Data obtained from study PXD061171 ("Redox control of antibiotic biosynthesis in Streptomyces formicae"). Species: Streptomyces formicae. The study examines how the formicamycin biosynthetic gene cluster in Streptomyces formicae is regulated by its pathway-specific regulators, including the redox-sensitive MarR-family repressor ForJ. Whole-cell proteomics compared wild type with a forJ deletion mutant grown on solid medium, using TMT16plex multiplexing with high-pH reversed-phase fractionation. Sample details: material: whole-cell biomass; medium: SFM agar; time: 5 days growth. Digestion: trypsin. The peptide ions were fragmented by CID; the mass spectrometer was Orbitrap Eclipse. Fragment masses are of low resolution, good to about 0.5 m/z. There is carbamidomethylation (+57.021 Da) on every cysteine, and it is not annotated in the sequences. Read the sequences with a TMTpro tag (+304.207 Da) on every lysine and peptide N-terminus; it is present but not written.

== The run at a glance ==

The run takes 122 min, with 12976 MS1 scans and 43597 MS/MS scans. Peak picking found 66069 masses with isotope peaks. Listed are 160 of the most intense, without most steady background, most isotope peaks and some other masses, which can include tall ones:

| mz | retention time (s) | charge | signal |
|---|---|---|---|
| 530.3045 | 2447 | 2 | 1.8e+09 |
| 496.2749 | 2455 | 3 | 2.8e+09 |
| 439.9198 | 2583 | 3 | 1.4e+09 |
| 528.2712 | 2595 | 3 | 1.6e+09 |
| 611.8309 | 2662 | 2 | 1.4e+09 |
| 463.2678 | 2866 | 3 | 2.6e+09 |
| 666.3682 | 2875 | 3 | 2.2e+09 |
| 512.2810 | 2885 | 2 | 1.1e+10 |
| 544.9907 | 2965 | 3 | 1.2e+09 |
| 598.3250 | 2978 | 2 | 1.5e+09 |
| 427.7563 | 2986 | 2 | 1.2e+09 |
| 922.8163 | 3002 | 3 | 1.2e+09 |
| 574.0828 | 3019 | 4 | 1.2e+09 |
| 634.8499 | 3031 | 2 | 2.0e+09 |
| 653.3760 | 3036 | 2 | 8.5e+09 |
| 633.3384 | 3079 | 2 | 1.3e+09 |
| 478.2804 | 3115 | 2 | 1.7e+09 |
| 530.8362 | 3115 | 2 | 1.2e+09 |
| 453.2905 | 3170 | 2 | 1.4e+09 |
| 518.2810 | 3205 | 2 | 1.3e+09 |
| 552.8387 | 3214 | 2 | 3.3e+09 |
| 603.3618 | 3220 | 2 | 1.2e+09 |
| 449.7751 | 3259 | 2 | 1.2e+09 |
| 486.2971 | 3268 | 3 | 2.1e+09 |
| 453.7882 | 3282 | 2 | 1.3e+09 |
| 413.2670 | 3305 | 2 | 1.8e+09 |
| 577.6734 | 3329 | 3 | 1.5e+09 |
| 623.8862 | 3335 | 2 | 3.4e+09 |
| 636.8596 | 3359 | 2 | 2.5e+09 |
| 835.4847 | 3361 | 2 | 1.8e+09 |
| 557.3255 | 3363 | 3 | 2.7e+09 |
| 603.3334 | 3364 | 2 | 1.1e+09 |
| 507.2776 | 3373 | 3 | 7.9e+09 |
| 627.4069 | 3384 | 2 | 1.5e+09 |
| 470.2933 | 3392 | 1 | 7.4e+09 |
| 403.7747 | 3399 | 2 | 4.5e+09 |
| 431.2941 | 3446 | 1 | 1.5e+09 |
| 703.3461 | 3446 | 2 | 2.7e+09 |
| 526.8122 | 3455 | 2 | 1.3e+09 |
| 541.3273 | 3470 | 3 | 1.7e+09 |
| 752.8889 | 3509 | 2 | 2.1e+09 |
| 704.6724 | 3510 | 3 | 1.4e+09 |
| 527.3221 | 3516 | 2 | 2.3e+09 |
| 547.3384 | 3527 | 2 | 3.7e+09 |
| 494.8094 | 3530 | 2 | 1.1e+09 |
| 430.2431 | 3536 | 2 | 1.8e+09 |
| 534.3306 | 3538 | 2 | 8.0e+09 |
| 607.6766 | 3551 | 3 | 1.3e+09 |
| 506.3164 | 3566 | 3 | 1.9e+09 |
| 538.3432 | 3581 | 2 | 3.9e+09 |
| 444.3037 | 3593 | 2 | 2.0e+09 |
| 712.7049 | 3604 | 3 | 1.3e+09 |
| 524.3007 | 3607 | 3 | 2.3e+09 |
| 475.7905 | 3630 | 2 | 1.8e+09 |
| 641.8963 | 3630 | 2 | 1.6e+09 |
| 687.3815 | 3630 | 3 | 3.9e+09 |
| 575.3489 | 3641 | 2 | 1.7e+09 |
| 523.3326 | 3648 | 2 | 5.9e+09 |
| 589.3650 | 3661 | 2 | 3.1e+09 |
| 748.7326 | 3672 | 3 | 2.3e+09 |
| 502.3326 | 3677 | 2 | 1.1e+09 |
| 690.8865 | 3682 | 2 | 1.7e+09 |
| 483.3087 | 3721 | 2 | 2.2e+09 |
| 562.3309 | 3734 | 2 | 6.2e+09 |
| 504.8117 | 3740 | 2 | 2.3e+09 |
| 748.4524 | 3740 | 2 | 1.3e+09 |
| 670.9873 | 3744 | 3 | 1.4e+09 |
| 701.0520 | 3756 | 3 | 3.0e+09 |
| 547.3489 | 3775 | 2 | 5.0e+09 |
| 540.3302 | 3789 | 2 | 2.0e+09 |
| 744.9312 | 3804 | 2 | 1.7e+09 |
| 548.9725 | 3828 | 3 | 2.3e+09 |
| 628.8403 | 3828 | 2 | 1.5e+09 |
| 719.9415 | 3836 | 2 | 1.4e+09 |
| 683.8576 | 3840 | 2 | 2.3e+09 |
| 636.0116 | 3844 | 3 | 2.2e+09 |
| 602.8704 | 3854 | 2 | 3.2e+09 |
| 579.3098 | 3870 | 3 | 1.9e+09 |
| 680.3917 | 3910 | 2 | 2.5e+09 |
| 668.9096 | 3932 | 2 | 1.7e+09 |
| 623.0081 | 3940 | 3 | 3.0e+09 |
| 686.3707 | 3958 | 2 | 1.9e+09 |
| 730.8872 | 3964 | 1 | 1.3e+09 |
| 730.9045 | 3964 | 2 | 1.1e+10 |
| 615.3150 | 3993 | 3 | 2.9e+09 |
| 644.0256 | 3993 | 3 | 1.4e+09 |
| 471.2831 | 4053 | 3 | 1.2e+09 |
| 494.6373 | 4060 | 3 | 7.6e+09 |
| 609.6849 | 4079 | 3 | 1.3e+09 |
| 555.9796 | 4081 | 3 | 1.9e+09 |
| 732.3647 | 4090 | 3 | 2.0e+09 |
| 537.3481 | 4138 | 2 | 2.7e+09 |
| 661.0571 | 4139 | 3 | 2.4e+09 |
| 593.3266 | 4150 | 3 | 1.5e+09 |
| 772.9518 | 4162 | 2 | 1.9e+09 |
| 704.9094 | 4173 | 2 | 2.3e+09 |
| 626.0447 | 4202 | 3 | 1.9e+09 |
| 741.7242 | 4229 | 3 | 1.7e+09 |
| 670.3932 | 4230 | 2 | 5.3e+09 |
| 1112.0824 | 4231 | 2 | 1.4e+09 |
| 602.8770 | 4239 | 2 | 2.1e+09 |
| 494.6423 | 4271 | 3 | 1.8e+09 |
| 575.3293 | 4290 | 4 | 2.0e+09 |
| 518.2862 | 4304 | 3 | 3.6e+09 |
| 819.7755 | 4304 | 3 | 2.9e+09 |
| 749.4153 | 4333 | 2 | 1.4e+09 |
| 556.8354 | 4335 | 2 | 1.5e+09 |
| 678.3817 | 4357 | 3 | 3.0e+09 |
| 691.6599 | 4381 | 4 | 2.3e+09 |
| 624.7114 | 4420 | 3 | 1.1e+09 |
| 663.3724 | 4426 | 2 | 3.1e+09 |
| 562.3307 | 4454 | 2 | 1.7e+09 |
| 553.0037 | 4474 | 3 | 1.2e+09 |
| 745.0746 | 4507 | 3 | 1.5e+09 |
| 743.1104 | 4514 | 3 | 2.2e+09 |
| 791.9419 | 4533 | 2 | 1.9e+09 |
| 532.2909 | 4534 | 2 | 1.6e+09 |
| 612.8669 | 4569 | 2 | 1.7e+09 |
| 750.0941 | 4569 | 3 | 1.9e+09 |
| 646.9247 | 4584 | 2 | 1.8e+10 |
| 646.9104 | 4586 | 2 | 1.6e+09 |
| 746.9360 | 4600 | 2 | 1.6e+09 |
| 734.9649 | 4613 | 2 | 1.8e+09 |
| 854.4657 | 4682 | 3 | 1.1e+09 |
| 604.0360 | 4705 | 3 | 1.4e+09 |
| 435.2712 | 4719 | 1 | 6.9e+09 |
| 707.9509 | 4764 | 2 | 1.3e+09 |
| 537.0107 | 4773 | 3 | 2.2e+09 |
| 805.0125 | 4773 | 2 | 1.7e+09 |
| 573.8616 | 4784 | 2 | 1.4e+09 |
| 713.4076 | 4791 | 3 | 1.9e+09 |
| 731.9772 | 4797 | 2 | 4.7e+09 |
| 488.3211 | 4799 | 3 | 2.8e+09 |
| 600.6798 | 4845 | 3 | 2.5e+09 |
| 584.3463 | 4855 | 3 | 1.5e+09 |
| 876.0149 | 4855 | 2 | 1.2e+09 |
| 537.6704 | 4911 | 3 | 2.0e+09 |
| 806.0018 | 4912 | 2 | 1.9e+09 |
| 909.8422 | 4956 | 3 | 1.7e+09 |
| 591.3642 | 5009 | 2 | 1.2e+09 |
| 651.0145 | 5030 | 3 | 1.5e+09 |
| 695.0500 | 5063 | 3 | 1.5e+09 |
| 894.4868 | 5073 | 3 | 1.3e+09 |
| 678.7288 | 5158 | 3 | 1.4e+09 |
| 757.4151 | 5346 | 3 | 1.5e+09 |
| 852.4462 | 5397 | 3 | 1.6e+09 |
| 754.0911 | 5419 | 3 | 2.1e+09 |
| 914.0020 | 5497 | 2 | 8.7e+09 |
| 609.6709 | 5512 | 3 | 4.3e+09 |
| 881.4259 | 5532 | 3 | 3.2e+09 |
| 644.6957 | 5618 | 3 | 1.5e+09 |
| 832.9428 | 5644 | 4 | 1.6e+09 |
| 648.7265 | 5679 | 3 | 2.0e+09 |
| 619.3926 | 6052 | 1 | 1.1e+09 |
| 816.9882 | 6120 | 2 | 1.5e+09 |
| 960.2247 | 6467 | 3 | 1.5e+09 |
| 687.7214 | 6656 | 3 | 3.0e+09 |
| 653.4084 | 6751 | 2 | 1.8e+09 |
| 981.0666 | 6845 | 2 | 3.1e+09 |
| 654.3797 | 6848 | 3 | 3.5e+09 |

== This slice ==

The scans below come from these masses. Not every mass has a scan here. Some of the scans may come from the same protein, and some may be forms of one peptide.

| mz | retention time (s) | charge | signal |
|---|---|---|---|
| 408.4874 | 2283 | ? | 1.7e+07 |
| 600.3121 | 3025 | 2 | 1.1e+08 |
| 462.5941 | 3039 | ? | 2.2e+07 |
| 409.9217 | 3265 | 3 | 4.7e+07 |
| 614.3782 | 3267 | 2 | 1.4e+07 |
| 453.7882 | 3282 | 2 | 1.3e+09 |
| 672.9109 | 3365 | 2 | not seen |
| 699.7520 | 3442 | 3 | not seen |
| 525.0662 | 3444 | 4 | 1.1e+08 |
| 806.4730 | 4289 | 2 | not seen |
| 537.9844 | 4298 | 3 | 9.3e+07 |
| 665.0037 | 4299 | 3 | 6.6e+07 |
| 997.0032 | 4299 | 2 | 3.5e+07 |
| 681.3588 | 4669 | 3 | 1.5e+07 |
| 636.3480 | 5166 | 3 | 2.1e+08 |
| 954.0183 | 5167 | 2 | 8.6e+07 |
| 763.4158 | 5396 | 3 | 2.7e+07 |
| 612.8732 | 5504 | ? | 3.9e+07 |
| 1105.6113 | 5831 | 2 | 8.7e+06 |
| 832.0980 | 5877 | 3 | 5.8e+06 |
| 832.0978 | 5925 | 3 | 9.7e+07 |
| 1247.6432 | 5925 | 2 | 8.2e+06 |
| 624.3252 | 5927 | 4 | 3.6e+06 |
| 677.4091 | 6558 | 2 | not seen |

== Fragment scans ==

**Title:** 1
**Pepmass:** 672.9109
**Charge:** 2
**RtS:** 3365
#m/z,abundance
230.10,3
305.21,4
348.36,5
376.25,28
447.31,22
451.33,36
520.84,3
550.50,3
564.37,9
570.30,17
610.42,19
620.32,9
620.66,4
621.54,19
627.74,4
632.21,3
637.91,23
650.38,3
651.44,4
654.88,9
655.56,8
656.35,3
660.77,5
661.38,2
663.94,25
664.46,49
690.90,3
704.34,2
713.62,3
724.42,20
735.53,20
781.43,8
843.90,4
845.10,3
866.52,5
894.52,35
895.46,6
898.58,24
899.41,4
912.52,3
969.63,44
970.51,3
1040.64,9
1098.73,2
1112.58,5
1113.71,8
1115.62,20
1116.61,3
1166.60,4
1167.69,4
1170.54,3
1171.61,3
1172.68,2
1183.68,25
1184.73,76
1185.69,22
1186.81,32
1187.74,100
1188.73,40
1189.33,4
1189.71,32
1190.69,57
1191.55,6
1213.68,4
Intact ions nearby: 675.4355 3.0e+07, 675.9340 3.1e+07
Assignment: AAYNGLK, very high
Protein: Peptidoglycan D,D-transpeptidase PbpA (KY5_4099c, A0A291QC99)
Identified fragments:
969.63  y6
451.33  y1
894.52  b6
376.25  b1
663.94  parent-H2O^2+
898.58  y5
447.31  b2
724.42  b4
735.53  y4
610.42  b3
621.54  y3
564.37  y2
781.43  b5
895.46  b6 isotope
348.36  a1
866.52  a6
899.41  y5 isotope
970.51  y6 isotope

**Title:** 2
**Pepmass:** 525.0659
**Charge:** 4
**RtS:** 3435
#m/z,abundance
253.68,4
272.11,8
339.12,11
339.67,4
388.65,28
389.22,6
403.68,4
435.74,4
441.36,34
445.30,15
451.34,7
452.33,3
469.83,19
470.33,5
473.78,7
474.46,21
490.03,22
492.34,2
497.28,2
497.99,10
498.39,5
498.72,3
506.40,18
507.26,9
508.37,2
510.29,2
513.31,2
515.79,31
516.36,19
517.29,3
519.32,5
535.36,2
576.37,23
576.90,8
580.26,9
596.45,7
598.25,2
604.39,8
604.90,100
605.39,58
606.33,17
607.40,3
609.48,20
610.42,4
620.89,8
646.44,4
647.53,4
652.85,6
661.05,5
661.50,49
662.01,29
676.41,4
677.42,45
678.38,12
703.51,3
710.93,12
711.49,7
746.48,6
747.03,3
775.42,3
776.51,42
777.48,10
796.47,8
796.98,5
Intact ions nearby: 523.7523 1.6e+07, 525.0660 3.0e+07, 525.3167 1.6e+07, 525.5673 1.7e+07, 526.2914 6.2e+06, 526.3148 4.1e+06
Assignment: ETAAVLGNVKPHPR, very high
Protein: Integral membrane protein (KY5_4344c, A0A291QCL0)
Identified fragments:
604.90  y8^2+
661.50  y9^2+
677.42  b4
776.51  b5
441.36  y9^3+
576.37  y7^2+
609.48  b12^3+
469.83  y5^2+
506.40  y4
710.93  y10^2+
678.38  b4 isotope
777.48  b5 isotope
580.26  b9^2+
796.47  b10^2+
272.11  y2
535.36  b2

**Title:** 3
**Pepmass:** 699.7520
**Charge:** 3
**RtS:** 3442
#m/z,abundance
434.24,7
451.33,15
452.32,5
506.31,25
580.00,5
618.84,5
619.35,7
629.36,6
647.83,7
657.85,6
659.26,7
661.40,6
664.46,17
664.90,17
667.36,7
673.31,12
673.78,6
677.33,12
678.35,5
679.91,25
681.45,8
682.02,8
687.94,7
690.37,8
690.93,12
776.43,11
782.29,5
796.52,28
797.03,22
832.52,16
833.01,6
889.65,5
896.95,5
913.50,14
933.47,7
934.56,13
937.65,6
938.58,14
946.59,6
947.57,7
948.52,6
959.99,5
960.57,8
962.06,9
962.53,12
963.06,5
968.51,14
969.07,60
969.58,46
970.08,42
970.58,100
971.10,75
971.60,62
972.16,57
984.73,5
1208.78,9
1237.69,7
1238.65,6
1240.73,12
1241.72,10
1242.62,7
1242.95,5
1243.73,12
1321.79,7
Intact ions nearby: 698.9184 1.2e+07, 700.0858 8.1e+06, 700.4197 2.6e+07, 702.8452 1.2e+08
The same neutral mass as scan 2, at another charge and at about the same time. Recurring here: that scan's b4, b5, b10^2+, y4 and y9^2+.
Assignment: ETAAVLGNVKPHPR, high
Protein: Integral membrane protein (KY5_4344c, A0A291QCL0)
Identified fragments:
796.52  b10^2+
506.31  y4
832.52  y13^2+
913.50  b12^2+
938.58  y5
962.53  b13^2+
677.33  b4
776.43  b5
1208.78  y8
434.24  b1
659.26  b4-H2O
1321.79  y9
946.59  b7
661.40  y9^2+
678.35  b4 isotope
889.65  b6

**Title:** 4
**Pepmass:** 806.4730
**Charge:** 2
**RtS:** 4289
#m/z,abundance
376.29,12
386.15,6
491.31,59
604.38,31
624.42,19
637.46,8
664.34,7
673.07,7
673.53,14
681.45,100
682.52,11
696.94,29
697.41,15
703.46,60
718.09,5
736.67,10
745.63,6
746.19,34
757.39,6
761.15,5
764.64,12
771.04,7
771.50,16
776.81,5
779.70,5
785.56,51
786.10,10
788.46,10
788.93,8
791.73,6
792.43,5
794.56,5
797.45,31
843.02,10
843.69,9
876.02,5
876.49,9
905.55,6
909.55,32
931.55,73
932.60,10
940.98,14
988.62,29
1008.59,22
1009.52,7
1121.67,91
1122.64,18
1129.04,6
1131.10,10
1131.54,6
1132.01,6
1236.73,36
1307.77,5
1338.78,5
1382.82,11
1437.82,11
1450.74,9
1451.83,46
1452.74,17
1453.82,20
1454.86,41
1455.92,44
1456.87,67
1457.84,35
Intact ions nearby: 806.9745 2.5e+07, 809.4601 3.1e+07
Assignment: ADLVVEGPPGVVR, very high
Protein: Trehalose 6-phosphate phosphatase (KY5_3677c, A0A291QB58)
Identified fragments:
681.45  y7
1121.67  y11
931.55  b6
703.46  b4
491.31  b2
1236.73  y12
909.55  y9
797.45  parent-H2O^2+
604.38  b3
988.62  b7
1008.59  y10
624.42  y6
1122.64  y11 isotope
376.29  b1
1437.82  b12
682.52  y7 isotope
932.60  b6 isotope
664.34  y7-NH3
1009.52  y10 isotope
792.43  y8-H2O
1338.78  b11

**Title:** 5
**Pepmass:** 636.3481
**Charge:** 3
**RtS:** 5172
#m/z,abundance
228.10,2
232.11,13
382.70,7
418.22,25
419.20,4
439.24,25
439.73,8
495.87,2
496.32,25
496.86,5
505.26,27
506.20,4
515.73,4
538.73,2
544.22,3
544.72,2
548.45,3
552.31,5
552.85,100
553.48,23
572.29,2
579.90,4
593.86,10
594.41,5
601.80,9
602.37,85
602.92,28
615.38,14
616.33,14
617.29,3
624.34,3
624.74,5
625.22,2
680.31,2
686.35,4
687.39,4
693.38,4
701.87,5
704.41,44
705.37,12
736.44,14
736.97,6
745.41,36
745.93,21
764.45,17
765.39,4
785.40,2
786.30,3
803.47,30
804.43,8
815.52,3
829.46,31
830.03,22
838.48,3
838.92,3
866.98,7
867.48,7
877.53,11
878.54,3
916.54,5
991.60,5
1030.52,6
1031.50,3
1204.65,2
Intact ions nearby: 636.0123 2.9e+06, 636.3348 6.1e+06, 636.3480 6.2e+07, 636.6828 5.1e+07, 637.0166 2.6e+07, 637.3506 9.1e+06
Assignment: GTTEAINLVAQSWGR, very high
Protein: cysteine desulfurase (KY5_2745, A0A291Q8G7)
Identified fragments:
552.85  b8^2+
602.37  b9^2+
704.41  y6
745.41  b12^2+
829.46  b13-H2O^2+
803.47  y7
505.26  y4
496.32  b7^2+
418.22  y3
439.24  b6^2+
764.45  b5
615.38  y5-H2O
736.44  a5 or b12-H2O^2+
232.11  y2
705.37  y6 isotope
877.53  b6
804.43  y7 isotope
866.98  b14^2+
1030.52  y9
701.87  b11^2+
991.60  b7
916.54  y8
687.39  y6-NH3
506.20  y4 isotope
693.38  b4
515.73  y9^2+
686.35  y6-H2O
419.20  y3 isotope
765.39  b5 isotope
878.54  b6 isotope
1031.50  y9 isotope
838.48  b13^2+
785.40  y7-H2O

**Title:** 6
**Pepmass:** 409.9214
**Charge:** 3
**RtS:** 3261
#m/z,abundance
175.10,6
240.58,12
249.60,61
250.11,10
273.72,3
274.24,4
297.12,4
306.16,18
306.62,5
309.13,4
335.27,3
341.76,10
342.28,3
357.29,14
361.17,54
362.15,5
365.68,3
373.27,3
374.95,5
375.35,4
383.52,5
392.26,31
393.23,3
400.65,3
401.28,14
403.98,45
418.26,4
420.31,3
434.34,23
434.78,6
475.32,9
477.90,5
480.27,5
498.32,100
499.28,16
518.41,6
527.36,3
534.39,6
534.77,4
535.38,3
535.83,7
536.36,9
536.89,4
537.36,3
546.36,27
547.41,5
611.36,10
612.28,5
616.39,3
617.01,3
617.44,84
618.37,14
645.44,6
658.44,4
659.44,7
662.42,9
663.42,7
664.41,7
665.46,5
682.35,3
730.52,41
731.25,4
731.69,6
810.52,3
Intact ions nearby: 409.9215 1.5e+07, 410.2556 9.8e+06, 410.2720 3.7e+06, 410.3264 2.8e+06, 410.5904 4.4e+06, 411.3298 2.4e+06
Assignment: IGAAIHSVR, very high
Protein: Formiminoglutamic iminohydrolase (KY5_3256c, A0A291QA06)
Identified fragments:
498.32  y4
617.44  b4
249.60  y4^2+
361.17  y3
403.98  parent-H2O^3+
730.52  b5
546.36  b3
434.34  b6^2+
306.16  y5^2+
499.28  y4 isotope
618.37  b4 isotope
240.58  y4-H2O^2+
341.76  y6^2+
611.36  y5
475.32  b2
175.10  y1
477.90  b7^2+
612.28  y5 isotope
362.15  y3 isotope
547.41  b3 isotope
274.24  y2
418.26  b1
810.52  y8
682.35  y6
527.36  b8^2+

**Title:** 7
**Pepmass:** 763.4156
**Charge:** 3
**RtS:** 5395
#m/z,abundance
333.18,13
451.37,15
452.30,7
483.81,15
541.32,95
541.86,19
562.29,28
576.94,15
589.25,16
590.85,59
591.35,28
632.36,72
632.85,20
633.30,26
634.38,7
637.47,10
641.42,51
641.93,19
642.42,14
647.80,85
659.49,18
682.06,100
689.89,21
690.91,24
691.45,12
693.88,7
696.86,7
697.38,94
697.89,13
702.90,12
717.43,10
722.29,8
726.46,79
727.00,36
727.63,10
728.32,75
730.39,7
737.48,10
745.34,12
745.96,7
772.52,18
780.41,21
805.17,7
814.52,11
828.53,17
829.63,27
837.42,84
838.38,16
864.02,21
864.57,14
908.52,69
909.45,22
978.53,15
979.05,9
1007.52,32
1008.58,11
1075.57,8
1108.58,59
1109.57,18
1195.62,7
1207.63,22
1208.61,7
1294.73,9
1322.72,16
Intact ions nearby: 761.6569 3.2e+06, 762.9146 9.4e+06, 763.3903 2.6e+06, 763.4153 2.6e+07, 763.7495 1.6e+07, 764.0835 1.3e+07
Assignment: VLAALGHDVTVAGFAGGDTGR, very high
Protein: 1-phosphofructokinase (KY5_3682, A0A291QA80)
Identified fragments:
682.06  b11-H2O^2+
541.32  b8^2+
837.42  y9
726.46  b12^2+
632.36  b10-H2O^2+
908.52  y10
1108.58  y12
590.85  b9^2+
641.42  b10^2+ or b4-H2O
1007.52  y11
562.29  y6
829.63  b6
633.30  y7
690.91  b11^2+
1207.63  y13
909.45  y10 isotope
780.41  y8
864.02  b15^2+
1109.57  y12 isotope
659.49  b4
772.52  b5
828.53  b14^2+
838.38  y9 isotope
1322.72  y14
978.53  b18^2+
483.81  b7^2+
333.18  y3
1008.58  y11 isotope
717.43  b12-H2O^2+
1208.61  y13 isotope
730.39  y15^2+
634.38  y7 isotope
745.96  b13-H2O^2+

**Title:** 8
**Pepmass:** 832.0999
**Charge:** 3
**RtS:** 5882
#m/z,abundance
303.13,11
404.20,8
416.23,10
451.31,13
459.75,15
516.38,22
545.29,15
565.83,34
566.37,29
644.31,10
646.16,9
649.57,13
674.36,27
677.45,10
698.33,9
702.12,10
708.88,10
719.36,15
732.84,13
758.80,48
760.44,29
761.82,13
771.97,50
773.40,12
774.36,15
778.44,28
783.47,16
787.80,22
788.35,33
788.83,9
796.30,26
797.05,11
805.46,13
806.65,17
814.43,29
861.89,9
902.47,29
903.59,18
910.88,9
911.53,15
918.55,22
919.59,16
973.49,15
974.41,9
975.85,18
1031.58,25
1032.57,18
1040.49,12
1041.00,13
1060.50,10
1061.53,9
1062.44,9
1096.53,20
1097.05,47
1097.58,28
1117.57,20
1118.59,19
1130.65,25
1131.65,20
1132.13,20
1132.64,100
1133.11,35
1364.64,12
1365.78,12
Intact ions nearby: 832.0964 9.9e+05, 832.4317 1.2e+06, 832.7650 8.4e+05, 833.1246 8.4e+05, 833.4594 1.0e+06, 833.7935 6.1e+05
Assignment: SDGIAGLLVCSGSAEVEELAGR, very high
Protein: Trehalose 6-phosphate phosphatase (KY5_3677c, A0A291QB58)
Identified fragments:
1097.05  b19^2+
565.83  b9^2+
902.47  y8
674.36  y6
1130.65  b9
1031.58  b8
918.55  b7
1132.13  b20^2+
1117.57  y11
1131.65  b9 isotope
1032.57  b8 isotope
975.85  b17^2+
903.59  y8 isotope
919.59  b7 isotope
545.29  y5
973.49  y9
732.84  y14^2+
805.46  b6
1365.78  y13 isotope
1040.49  b18^2+
1364.64  y13
773.40  y7
303.13  y3
1060.50  y10
677.45  b4
708.88  b12-H2O^2+
416.23  y4
974.41  y9 isotope

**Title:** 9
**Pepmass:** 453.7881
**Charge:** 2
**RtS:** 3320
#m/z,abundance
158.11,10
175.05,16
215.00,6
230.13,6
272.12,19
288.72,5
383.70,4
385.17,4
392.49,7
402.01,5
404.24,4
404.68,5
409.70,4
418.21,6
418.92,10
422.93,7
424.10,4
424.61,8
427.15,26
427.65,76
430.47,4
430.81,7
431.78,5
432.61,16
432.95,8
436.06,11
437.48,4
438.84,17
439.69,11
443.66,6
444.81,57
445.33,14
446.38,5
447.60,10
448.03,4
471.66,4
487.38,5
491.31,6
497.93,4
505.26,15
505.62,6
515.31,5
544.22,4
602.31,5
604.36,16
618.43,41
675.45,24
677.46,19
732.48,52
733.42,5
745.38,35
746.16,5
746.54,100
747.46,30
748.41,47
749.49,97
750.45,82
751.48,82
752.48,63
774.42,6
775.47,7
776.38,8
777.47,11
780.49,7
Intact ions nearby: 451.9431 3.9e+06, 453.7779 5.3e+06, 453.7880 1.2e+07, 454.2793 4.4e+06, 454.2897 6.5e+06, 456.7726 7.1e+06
Assignment: unknown

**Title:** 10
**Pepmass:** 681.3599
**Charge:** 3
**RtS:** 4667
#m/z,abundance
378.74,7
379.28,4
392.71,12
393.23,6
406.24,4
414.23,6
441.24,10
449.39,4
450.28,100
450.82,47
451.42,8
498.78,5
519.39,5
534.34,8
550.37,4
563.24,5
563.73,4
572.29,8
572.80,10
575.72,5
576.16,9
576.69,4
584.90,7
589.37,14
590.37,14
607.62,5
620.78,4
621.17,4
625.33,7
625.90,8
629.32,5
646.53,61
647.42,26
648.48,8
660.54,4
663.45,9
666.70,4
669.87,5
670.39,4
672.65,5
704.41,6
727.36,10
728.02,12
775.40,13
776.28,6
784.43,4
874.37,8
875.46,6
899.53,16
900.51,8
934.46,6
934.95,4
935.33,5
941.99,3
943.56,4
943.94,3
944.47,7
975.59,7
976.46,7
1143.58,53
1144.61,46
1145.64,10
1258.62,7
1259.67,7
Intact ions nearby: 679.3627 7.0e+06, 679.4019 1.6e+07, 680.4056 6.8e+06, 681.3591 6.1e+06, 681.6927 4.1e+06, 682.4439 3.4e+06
Assignment: TLAGHDPATVADWLDR, very high
Protein: cysteine desulfurase (KY5_2745, A0A291Q8G7)
Identified fragments:
450.28  b6^2+
1143.58  y10
1144.61  y10 isotope
899.53  b6
590.37  b3
589.37  y4
775.40  y6
392.71  b5^2+
900.51  b6 isotope
534.34  b8^2+
874.37  y7
1258.62  y11
975.59  y8
1259.67  y11 isotope
584.90  b9^2+
704.41  y5
934.46  b15^2+
776.28  y6 isotope
875.46  y7 isotope
669.87  b11^2+
498.78  b7^2+
519.39  b2
406.24  b1
784.43  b5

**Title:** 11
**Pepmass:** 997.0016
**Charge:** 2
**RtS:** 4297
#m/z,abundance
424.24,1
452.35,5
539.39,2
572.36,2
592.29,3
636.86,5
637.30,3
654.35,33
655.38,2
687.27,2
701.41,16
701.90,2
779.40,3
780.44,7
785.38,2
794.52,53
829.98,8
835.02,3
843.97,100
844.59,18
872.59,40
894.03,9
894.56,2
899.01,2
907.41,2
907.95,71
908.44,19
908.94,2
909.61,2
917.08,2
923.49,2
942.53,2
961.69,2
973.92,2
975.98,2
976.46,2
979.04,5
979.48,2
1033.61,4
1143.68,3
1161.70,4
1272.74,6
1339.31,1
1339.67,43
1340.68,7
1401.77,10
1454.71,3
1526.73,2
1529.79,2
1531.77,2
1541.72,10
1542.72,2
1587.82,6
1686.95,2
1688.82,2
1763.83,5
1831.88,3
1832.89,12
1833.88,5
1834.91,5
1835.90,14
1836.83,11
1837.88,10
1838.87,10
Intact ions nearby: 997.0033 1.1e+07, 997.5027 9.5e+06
Assignment: FSDGKEEWVGAC, very high
Protein: Molybdopterin synthase catalytic subunit 1 (KY5_5322, A0A291QEW2)
Identified fragments:
843.97  b9^2+
907.95  b11^2+
794.52  b8^2+
1339.67  y9
872.59  b10^2+
654.35  b3
701.41  b7^2+
1541.72  y11
1401.77  b7
1340.68  y9 isotope
1272.74  b6
1587.82  b8
452.35  b1
636.86  b6^2+
1143.68  b5
1454.71  y10
592.29  y5
539.39  b2
655.38  b3 isotope
1542.72  y11 isotope
1686.95  b9

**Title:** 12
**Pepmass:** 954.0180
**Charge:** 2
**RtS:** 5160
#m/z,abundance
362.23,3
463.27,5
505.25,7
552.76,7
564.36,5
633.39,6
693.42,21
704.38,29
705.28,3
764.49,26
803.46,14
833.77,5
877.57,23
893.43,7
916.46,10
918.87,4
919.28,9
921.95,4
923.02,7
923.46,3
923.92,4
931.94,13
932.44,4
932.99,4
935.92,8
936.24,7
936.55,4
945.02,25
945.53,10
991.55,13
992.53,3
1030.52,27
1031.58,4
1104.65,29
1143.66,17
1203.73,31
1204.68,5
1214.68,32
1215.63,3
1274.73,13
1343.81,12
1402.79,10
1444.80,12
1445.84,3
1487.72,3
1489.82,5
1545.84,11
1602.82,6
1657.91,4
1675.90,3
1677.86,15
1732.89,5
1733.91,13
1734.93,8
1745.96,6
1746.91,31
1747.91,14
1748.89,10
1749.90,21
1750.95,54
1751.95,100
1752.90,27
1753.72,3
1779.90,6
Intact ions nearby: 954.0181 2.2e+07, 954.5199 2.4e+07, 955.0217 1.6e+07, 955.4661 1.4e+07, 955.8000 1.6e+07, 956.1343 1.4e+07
Same neutral mass as scan 5, in a different charge state and at about the same time. Recurring here: scan 5's b5, b6, b7, y4, y6, y7, y8 and y9.
Assignment: GTTEAINLVAQSWGR, very high
Protein: cysteine desulfurase (KY5_2745, A0A291Q8G7)
Identified fragments:
1214.68  y11
1203.73  b9
704.38  y6
1104.65  b8
1030.52  y9
764.49  b5
945.02  parent-H2O^2+
877.57  b6
693.42  b4
1143.66  y10
803.46  y7
991.55  b7
1274.73  b10
1444.80  y13
1343.81  y12
1545.84  y14
916.46  y8
1402.79  b11
505.25  y4
633.39  y5
1489.82  b12
1732.89  b14
463.27  b2
564.36  b3
1204.68  b9 isotope
1031.58  y9 isotope
1657.91  b13-H2O
992.53  b7 isotope
705.28  y6 isotope
1675.90  b13
1215.63  y11 isotope
362.23  b1
1445.84  y13 isotope

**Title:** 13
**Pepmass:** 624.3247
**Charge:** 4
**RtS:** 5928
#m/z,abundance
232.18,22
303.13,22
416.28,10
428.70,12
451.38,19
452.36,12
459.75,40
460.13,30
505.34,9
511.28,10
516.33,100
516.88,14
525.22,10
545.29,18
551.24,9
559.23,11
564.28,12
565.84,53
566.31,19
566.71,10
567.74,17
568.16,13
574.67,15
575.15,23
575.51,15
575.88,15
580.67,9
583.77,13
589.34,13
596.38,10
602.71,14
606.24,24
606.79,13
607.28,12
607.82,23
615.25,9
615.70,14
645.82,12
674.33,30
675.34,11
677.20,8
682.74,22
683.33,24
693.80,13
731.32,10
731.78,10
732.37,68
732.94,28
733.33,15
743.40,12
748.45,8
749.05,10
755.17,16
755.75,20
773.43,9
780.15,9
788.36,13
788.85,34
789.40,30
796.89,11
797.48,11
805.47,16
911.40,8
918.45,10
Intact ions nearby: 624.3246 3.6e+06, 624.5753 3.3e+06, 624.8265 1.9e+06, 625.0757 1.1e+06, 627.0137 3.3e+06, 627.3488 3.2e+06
The same neutral mass as scan 8, at another charge. Shared peaks include scan 8's b7, b9^2+, y3, y4, y5, y6, y7 and y14^2+.
Assignment: SDGIAGLLVCSGSAEVEELAGR, very high
Protein: Trehalose 6-phosphate phosphatase (KY5_3677c, A0A291QB58)
Identified fragments:
516.33  b8^2+
732.37  y14^2+
565.84  b9^2+
459.75  b7^2+
788.85  y15^2+
674.33  y6
682.74  y13^2+
232.18  y2
303.13  y3
545.29  y5
805.47  b6
602.71  y12^2+
564.28  b3
559.23  y11^2+
675.34  y6 isotope
796.89  b14^2+
918.45  b7
416.28  y4
773.43  y7
748.45  b5

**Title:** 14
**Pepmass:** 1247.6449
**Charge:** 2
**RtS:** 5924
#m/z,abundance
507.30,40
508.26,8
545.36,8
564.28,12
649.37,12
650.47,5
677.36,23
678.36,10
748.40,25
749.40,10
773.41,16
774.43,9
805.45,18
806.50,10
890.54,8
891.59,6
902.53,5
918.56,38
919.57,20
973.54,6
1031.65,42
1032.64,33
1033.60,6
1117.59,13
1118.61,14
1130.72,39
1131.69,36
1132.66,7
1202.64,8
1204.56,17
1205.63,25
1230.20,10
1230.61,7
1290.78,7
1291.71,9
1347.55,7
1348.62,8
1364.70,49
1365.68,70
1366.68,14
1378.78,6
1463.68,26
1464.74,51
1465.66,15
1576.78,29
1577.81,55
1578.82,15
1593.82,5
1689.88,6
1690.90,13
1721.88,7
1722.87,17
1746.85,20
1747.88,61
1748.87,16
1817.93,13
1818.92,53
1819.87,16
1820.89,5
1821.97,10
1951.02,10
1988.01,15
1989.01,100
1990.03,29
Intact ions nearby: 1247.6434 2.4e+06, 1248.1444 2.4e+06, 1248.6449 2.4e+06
The same neutral mass as scan 8, at another charge. Shared peaks include that scan's b8, b9, y5, y7, y8, y9, y11 and y13.
Assignment: SDGIAGLLVCSGSAEVEELAGR, very high
Protein: Trehalose 6-phosphate phosphatase (KY5_3677c, A0A291QB58)
Identified fragments:
1364.70  y13
1031.65  b8
507.30  b2
1130.72  b9
918.56  b7
1032.64  b8 isotope
1576.78  y15
1463.68  y14
748.40  b5
677.36  b4
1746.85  y17
919.57  b7 isotope
805.45  b6
1204.56  y12
773.41  y7
1988.01  y20
1117.59  y11
1817.93  y18
649.37  a4
564.28  b3
678.36  b4 isotope
749.40  b5 isotope
806.50  b6 isotope
774.43  y7 isotope
890.54  a7
508.26  b2 isotope
545.36  y5
1348.62  y13-NH3 isotope
1290.78  b10
1347.55  y13-NH3
1721.88  b15
973.54  y9
1689.88  y16
902.53  y8

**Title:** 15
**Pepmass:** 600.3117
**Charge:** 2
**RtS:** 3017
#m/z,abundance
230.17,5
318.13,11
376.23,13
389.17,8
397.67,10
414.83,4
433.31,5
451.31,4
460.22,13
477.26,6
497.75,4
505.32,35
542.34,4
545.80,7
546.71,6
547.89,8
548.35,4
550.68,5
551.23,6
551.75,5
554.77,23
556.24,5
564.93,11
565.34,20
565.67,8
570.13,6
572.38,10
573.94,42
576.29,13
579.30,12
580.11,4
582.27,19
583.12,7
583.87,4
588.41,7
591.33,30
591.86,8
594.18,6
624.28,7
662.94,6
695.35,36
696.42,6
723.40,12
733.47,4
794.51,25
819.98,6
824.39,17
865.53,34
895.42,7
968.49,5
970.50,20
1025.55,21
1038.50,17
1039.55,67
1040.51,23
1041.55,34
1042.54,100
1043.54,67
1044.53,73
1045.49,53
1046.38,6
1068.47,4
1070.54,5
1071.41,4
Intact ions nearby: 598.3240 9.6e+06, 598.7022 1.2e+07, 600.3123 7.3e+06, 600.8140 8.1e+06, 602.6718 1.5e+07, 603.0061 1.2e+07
Assignment: AEAFAACR, very high
Protein: Molybdopterin synthase catalytic subunit 1 (KY5_5322, A0A291QEW2)
Identified fragments:
695.35  y6
505.32  b2
865.53  b6
591.33  parent-H2O^2+
794.51  b5
1025.55  b7
824.39  y7
460.22  y4-NH3
376.23  b1
576.29  b3
723.40  b4
318.13  y2-NH3
389.17  y3-NH3
624.28  y5
696.42  y6 isotope
548.35  a3

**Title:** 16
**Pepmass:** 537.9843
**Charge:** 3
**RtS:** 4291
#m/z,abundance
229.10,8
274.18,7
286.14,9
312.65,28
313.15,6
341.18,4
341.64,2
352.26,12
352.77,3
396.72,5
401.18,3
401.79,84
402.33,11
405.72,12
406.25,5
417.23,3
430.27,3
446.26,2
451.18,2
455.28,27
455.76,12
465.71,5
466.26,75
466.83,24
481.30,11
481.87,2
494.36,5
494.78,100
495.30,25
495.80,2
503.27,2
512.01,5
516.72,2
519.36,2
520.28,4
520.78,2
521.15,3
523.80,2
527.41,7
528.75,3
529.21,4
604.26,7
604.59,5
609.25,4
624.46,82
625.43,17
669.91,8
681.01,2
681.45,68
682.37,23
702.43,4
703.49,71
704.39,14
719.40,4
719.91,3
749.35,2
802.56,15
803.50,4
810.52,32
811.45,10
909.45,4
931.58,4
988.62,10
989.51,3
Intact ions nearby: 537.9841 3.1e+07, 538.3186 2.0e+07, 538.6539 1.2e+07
Same neutral mass as scan 4, in a different charge state and at about the same time. Recurring here: that scan's b4, b6, b7, y6 and y7.
Assignment: ADLVVEGPPGVVR, very high
Protein: Trehalose 6-phosphate phosphatase (KY5_3677c, A0A291QB58)
Identified fragments:
494.78  b7^2+
401.79  b5^2+
624.46  y6
466.26  b6^2+
703.49  b4
681.45  y7
810.52  y8
312.65  y6^2+
455.28  y9^2+
682.37  y7 isotope
625.43  y6 isotope
802.56  b5
704.39  b4 isotope
405.72  y8^2+
352.26  b4^2+
811.45  y8 isotope
988.62  b7
669.91  b11^2+
527.41  y5
274.18  y2
931.58  b6
341.18  y7^2+
803.50  b5 isotope
989.51  b7 isotope
430.27  y4

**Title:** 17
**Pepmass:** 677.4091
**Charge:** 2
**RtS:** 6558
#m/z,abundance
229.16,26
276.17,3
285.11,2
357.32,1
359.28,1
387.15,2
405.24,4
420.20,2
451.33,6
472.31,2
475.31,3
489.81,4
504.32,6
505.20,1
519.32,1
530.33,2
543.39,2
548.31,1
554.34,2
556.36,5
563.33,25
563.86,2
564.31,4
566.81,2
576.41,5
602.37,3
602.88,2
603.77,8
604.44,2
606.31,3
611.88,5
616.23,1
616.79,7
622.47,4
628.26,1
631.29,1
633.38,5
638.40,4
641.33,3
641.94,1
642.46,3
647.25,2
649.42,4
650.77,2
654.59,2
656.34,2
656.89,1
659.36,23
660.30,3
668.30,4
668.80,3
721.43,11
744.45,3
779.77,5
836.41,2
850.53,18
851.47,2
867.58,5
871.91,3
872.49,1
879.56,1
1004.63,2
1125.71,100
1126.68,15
Assignment: AGAENRK, low
Protein: LCP family protein (J4032_32205, A0ABY3WSB1), if the peptide is right
Identified fragments:
850.53  y4
721.43  y3
451.33  y1
504.32  b3
633.38  b4
489.81  y6^2+
405.24  a2
851.47  y4 isotope
505.20  b3 isotope

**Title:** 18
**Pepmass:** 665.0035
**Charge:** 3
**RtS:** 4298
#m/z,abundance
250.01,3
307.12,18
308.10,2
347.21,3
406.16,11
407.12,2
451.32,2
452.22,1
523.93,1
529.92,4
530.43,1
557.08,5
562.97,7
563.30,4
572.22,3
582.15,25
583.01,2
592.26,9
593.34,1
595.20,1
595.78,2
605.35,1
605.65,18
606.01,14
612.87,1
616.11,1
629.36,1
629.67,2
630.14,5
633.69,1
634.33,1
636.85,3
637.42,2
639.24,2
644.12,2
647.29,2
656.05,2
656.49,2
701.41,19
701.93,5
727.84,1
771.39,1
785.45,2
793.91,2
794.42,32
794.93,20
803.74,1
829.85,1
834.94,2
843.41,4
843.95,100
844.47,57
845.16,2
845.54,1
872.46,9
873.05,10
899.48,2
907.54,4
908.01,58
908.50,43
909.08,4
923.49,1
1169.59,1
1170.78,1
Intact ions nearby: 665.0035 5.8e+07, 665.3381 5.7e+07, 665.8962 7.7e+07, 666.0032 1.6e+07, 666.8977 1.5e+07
Same neutral mass as scan 11, at another charge and at about the same time. The peaks in common include that scan's b6^2+, b7^2+, b8^2+, b9^2+, b10^2+, b11^2+ and y5.
Assignment: FSDGKEEWVGAC, very high
Protein: Molybdopterin synthase catalytic subunit 1 (KY5_5322, A0A291QEW2)
Identified fragments:
843.95  b9^2+
908.01  b11^2+
794.42  b8^2+
701.41  b7^2+
307.12  y3
406.16  y4
872.46  b10^2+
592.26  y5
250.01  y2
572.22  b5^2+
636.85  b6^2+
834.94  b9-H2O^2+
407.12  y4 isotope
593.34  y5 isotope

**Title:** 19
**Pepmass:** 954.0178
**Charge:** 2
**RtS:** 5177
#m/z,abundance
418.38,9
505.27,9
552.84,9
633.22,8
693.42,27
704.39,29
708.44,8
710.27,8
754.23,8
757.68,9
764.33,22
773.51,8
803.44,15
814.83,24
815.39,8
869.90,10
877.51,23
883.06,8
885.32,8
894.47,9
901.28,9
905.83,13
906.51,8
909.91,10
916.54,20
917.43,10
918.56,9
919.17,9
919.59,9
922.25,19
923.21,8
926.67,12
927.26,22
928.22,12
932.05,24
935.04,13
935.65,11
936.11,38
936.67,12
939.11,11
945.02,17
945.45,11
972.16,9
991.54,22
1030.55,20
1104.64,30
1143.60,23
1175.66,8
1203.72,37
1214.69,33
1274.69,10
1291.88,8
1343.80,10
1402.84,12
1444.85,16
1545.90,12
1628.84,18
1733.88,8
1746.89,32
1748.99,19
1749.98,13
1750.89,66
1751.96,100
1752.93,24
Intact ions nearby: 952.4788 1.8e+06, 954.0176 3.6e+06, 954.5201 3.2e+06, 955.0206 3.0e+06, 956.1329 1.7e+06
The same precursor as scan 12 and at about the same time. Shared peaks include scan 12's y7, y8, y9, y10, y11, y12, y13 and y14.
Assignment: GTTEAINLVAQSWGR, very high
Protein: cysteine desulfurase (KY5_2745, A0A291Q8G7)
Identified fragments:
1203.72  b9
1214.69  y11
1104.64  b8
704.39  y6
693.42  b4
1143.60  y10
877.51  b6
991.54  b7
764.33  b5
916.54  y8
1030.55  y9
945.02  parent-H2O^2+
1444.85  y13
803.44  y7
1545.90  y14
1402.84  b11
1274.69  b10
1343.80  y12
917.43  y8 isotope
505.27  y4
418.38  y3
773.51  y14^2+
1175.66  a9
633.22  y5

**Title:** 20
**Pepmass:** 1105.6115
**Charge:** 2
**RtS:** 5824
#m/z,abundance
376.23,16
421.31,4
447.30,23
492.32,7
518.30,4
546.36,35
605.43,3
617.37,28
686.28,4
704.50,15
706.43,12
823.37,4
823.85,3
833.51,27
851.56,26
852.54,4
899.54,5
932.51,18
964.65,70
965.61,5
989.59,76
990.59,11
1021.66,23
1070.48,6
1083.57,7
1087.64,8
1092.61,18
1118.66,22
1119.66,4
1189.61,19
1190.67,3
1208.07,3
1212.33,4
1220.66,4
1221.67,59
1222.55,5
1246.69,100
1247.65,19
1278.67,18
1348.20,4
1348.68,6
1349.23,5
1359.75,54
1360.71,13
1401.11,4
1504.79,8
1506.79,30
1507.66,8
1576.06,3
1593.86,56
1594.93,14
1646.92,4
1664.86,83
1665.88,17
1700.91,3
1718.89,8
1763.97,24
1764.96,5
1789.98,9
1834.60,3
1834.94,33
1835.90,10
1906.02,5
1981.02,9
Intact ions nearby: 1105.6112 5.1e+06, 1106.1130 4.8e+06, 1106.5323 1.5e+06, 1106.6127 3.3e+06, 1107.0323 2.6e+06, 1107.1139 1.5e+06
Assignment: AAVASFLGAEGPETIAFVR, very high
Protein: cysteine desulfurase (KY5_2745, A0A291Q8G7)
Identified fragments:
1246.69  y12
1664.86  y16
989.59  y9
964.65  b7
1221.67  b10
1593.86  y15
1359.75  y13
546.36  b3
1834.94  y18
1506.79  y14
617.37  b4
833.51  b6-H2O
851.56  b6
1763.97  y17
1021.66  b8
447.30  b2
1118.66  y10
1189.61  y11
1247.65  y12 isotope
932.51  y8
1278.67  b11
1092.61  b9
1665.88  y16 isotope
376.23  b1
704.50  b5
1594.93  y15 isotope
1360.71  y13 isotope
706.43  y6
990.59  y9 isotope
1835.90  y18 isotope
1789.98  b16
1504.79  b13
1507.66  y14 isotope
1718.89  b15
492.32  y4
965.61  b7 isotope
1764.96  y17 isotope
1222.55  b10 isotope
823.37  a6
1646.92  y16-H2O
518.30  a3
421.31  y3
686.28  b5-H2O
852.54  b6 isotope
1119.66  y10 isotope
1190.67  y11 isotope
1700.91  b15-H2O
605.43  y5
823.85  y16-H2O^2+

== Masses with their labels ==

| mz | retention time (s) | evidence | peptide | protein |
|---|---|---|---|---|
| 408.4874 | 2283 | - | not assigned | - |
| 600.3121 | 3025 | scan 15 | AEAFAACR | Molybdopterin synthase catalytic subunit 1 (A0A291QEW2) |
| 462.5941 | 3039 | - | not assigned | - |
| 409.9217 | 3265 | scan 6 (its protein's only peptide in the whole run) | IGAAIHSVR | Formiminoglutamic iminohydrolase (A0A291QA06) (rests on one peptide) |
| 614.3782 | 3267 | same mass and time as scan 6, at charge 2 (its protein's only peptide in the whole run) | IGAAIHSVR | Formiminoglutamic iminohydrolase (A0A291QA06) (rests on one peptide) |
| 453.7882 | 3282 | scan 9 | not assigned | - |
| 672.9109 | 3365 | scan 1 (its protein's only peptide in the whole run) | AAYNGLK | Peptidoglycan D,D-transpeptidase PbpA (A0A291QC99) (rests on one peptide) |
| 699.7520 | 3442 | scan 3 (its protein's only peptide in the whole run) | ETAAVLGNVKPHPR | Integral membrane protein (A0A291QCL0) (rests on one peptide) |
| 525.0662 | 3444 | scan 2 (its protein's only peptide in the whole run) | ETAAVLGNVKPHPR | Integral membrane protein (A0A291QCL0) (rests on one peptide) |
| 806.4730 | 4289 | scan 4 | ADLVVEGPPGVVR | Trehalose 6-phosphate phosphatase (A0A291QB58) |
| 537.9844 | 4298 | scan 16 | ADLVVEGPPGVVR | Trehalose 6-phosphate phosphatase (A0A291QB58) |
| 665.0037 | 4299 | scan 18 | FSDGKEEWVGAC | Molybdopterin synthase catalytic subunit 1 (A0A291QEW2) |
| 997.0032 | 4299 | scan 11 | FSDGKEEWVGAC | Molybdopterin synthase catalytic subunit 1 (A0A291QEW2) |
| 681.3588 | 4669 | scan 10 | TLAGHDPATVADWLDR | cysteine desulfurase (A0A291Q8G7) |
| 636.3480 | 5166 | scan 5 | GTTEAINLVAQSWGR | cysteine desulfurase (A0A291Q8G7) |
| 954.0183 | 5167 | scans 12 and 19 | GTTEAINLVAQSWGR | cysteine desulfurase (A0A291Q8G7) |
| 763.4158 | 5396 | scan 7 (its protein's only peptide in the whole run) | VLAALGHDVTVAGFAGGDTGR | 1-phosphofructokinase (A0A291QA80) (rests on one peptide) |
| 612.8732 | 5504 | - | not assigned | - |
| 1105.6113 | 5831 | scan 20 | AAVASFLGAEGPETIAFVR | cysteine desulfurase (A0A291Q8G7) |
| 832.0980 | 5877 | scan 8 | SDGIAGLLVCSGSAEVEELAGR | Trehalose 6-phosphate phosphatase (A0A291QB58) |
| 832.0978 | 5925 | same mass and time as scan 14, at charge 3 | SDGIAGLLVCSGSAEVEELAGR | Trehalose 6-phosphate phosphatase (A0A291QB58) |
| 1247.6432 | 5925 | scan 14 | SDGIAGLLVCSGSAEVEELAGR | Trehalose 6-phosphate phosphatase (A0A291QB58) |
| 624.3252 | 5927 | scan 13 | SDGIAGLLVCSGSAEVEELAGR | Trehalose 6-phosphate phosphatase (A0A291QB58) |
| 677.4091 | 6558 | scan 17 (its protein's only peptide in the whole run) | AGAENRK (only a guess) | LCP family protein (A0ABY3WSB1), if the peptide is right (rests on one peptide) |

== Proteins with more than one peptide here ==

- Scans 4, 8, 13, 14 and 16: 2 peptides of Trehalose 6-phosphate phosphatase (KY5_3677c, A0A291QB58). These scans cover residues 243-277 of its 287 residues.
- Scans 5, 10, 12, 19 and 20: 3 peptides of cysteine desulfurase (KY5_2745, A0A291Q8G7). These scans cover residues 108-141 and 372-387 of its 439 residues.
- Scans 11, 15 and 18: 2 peptides of Molybdopterin synthase catalytic subunit 1 (KY5_5322, A0A291QEW2). These scans cover residues 118-125 and 143-154 of its 154 residues.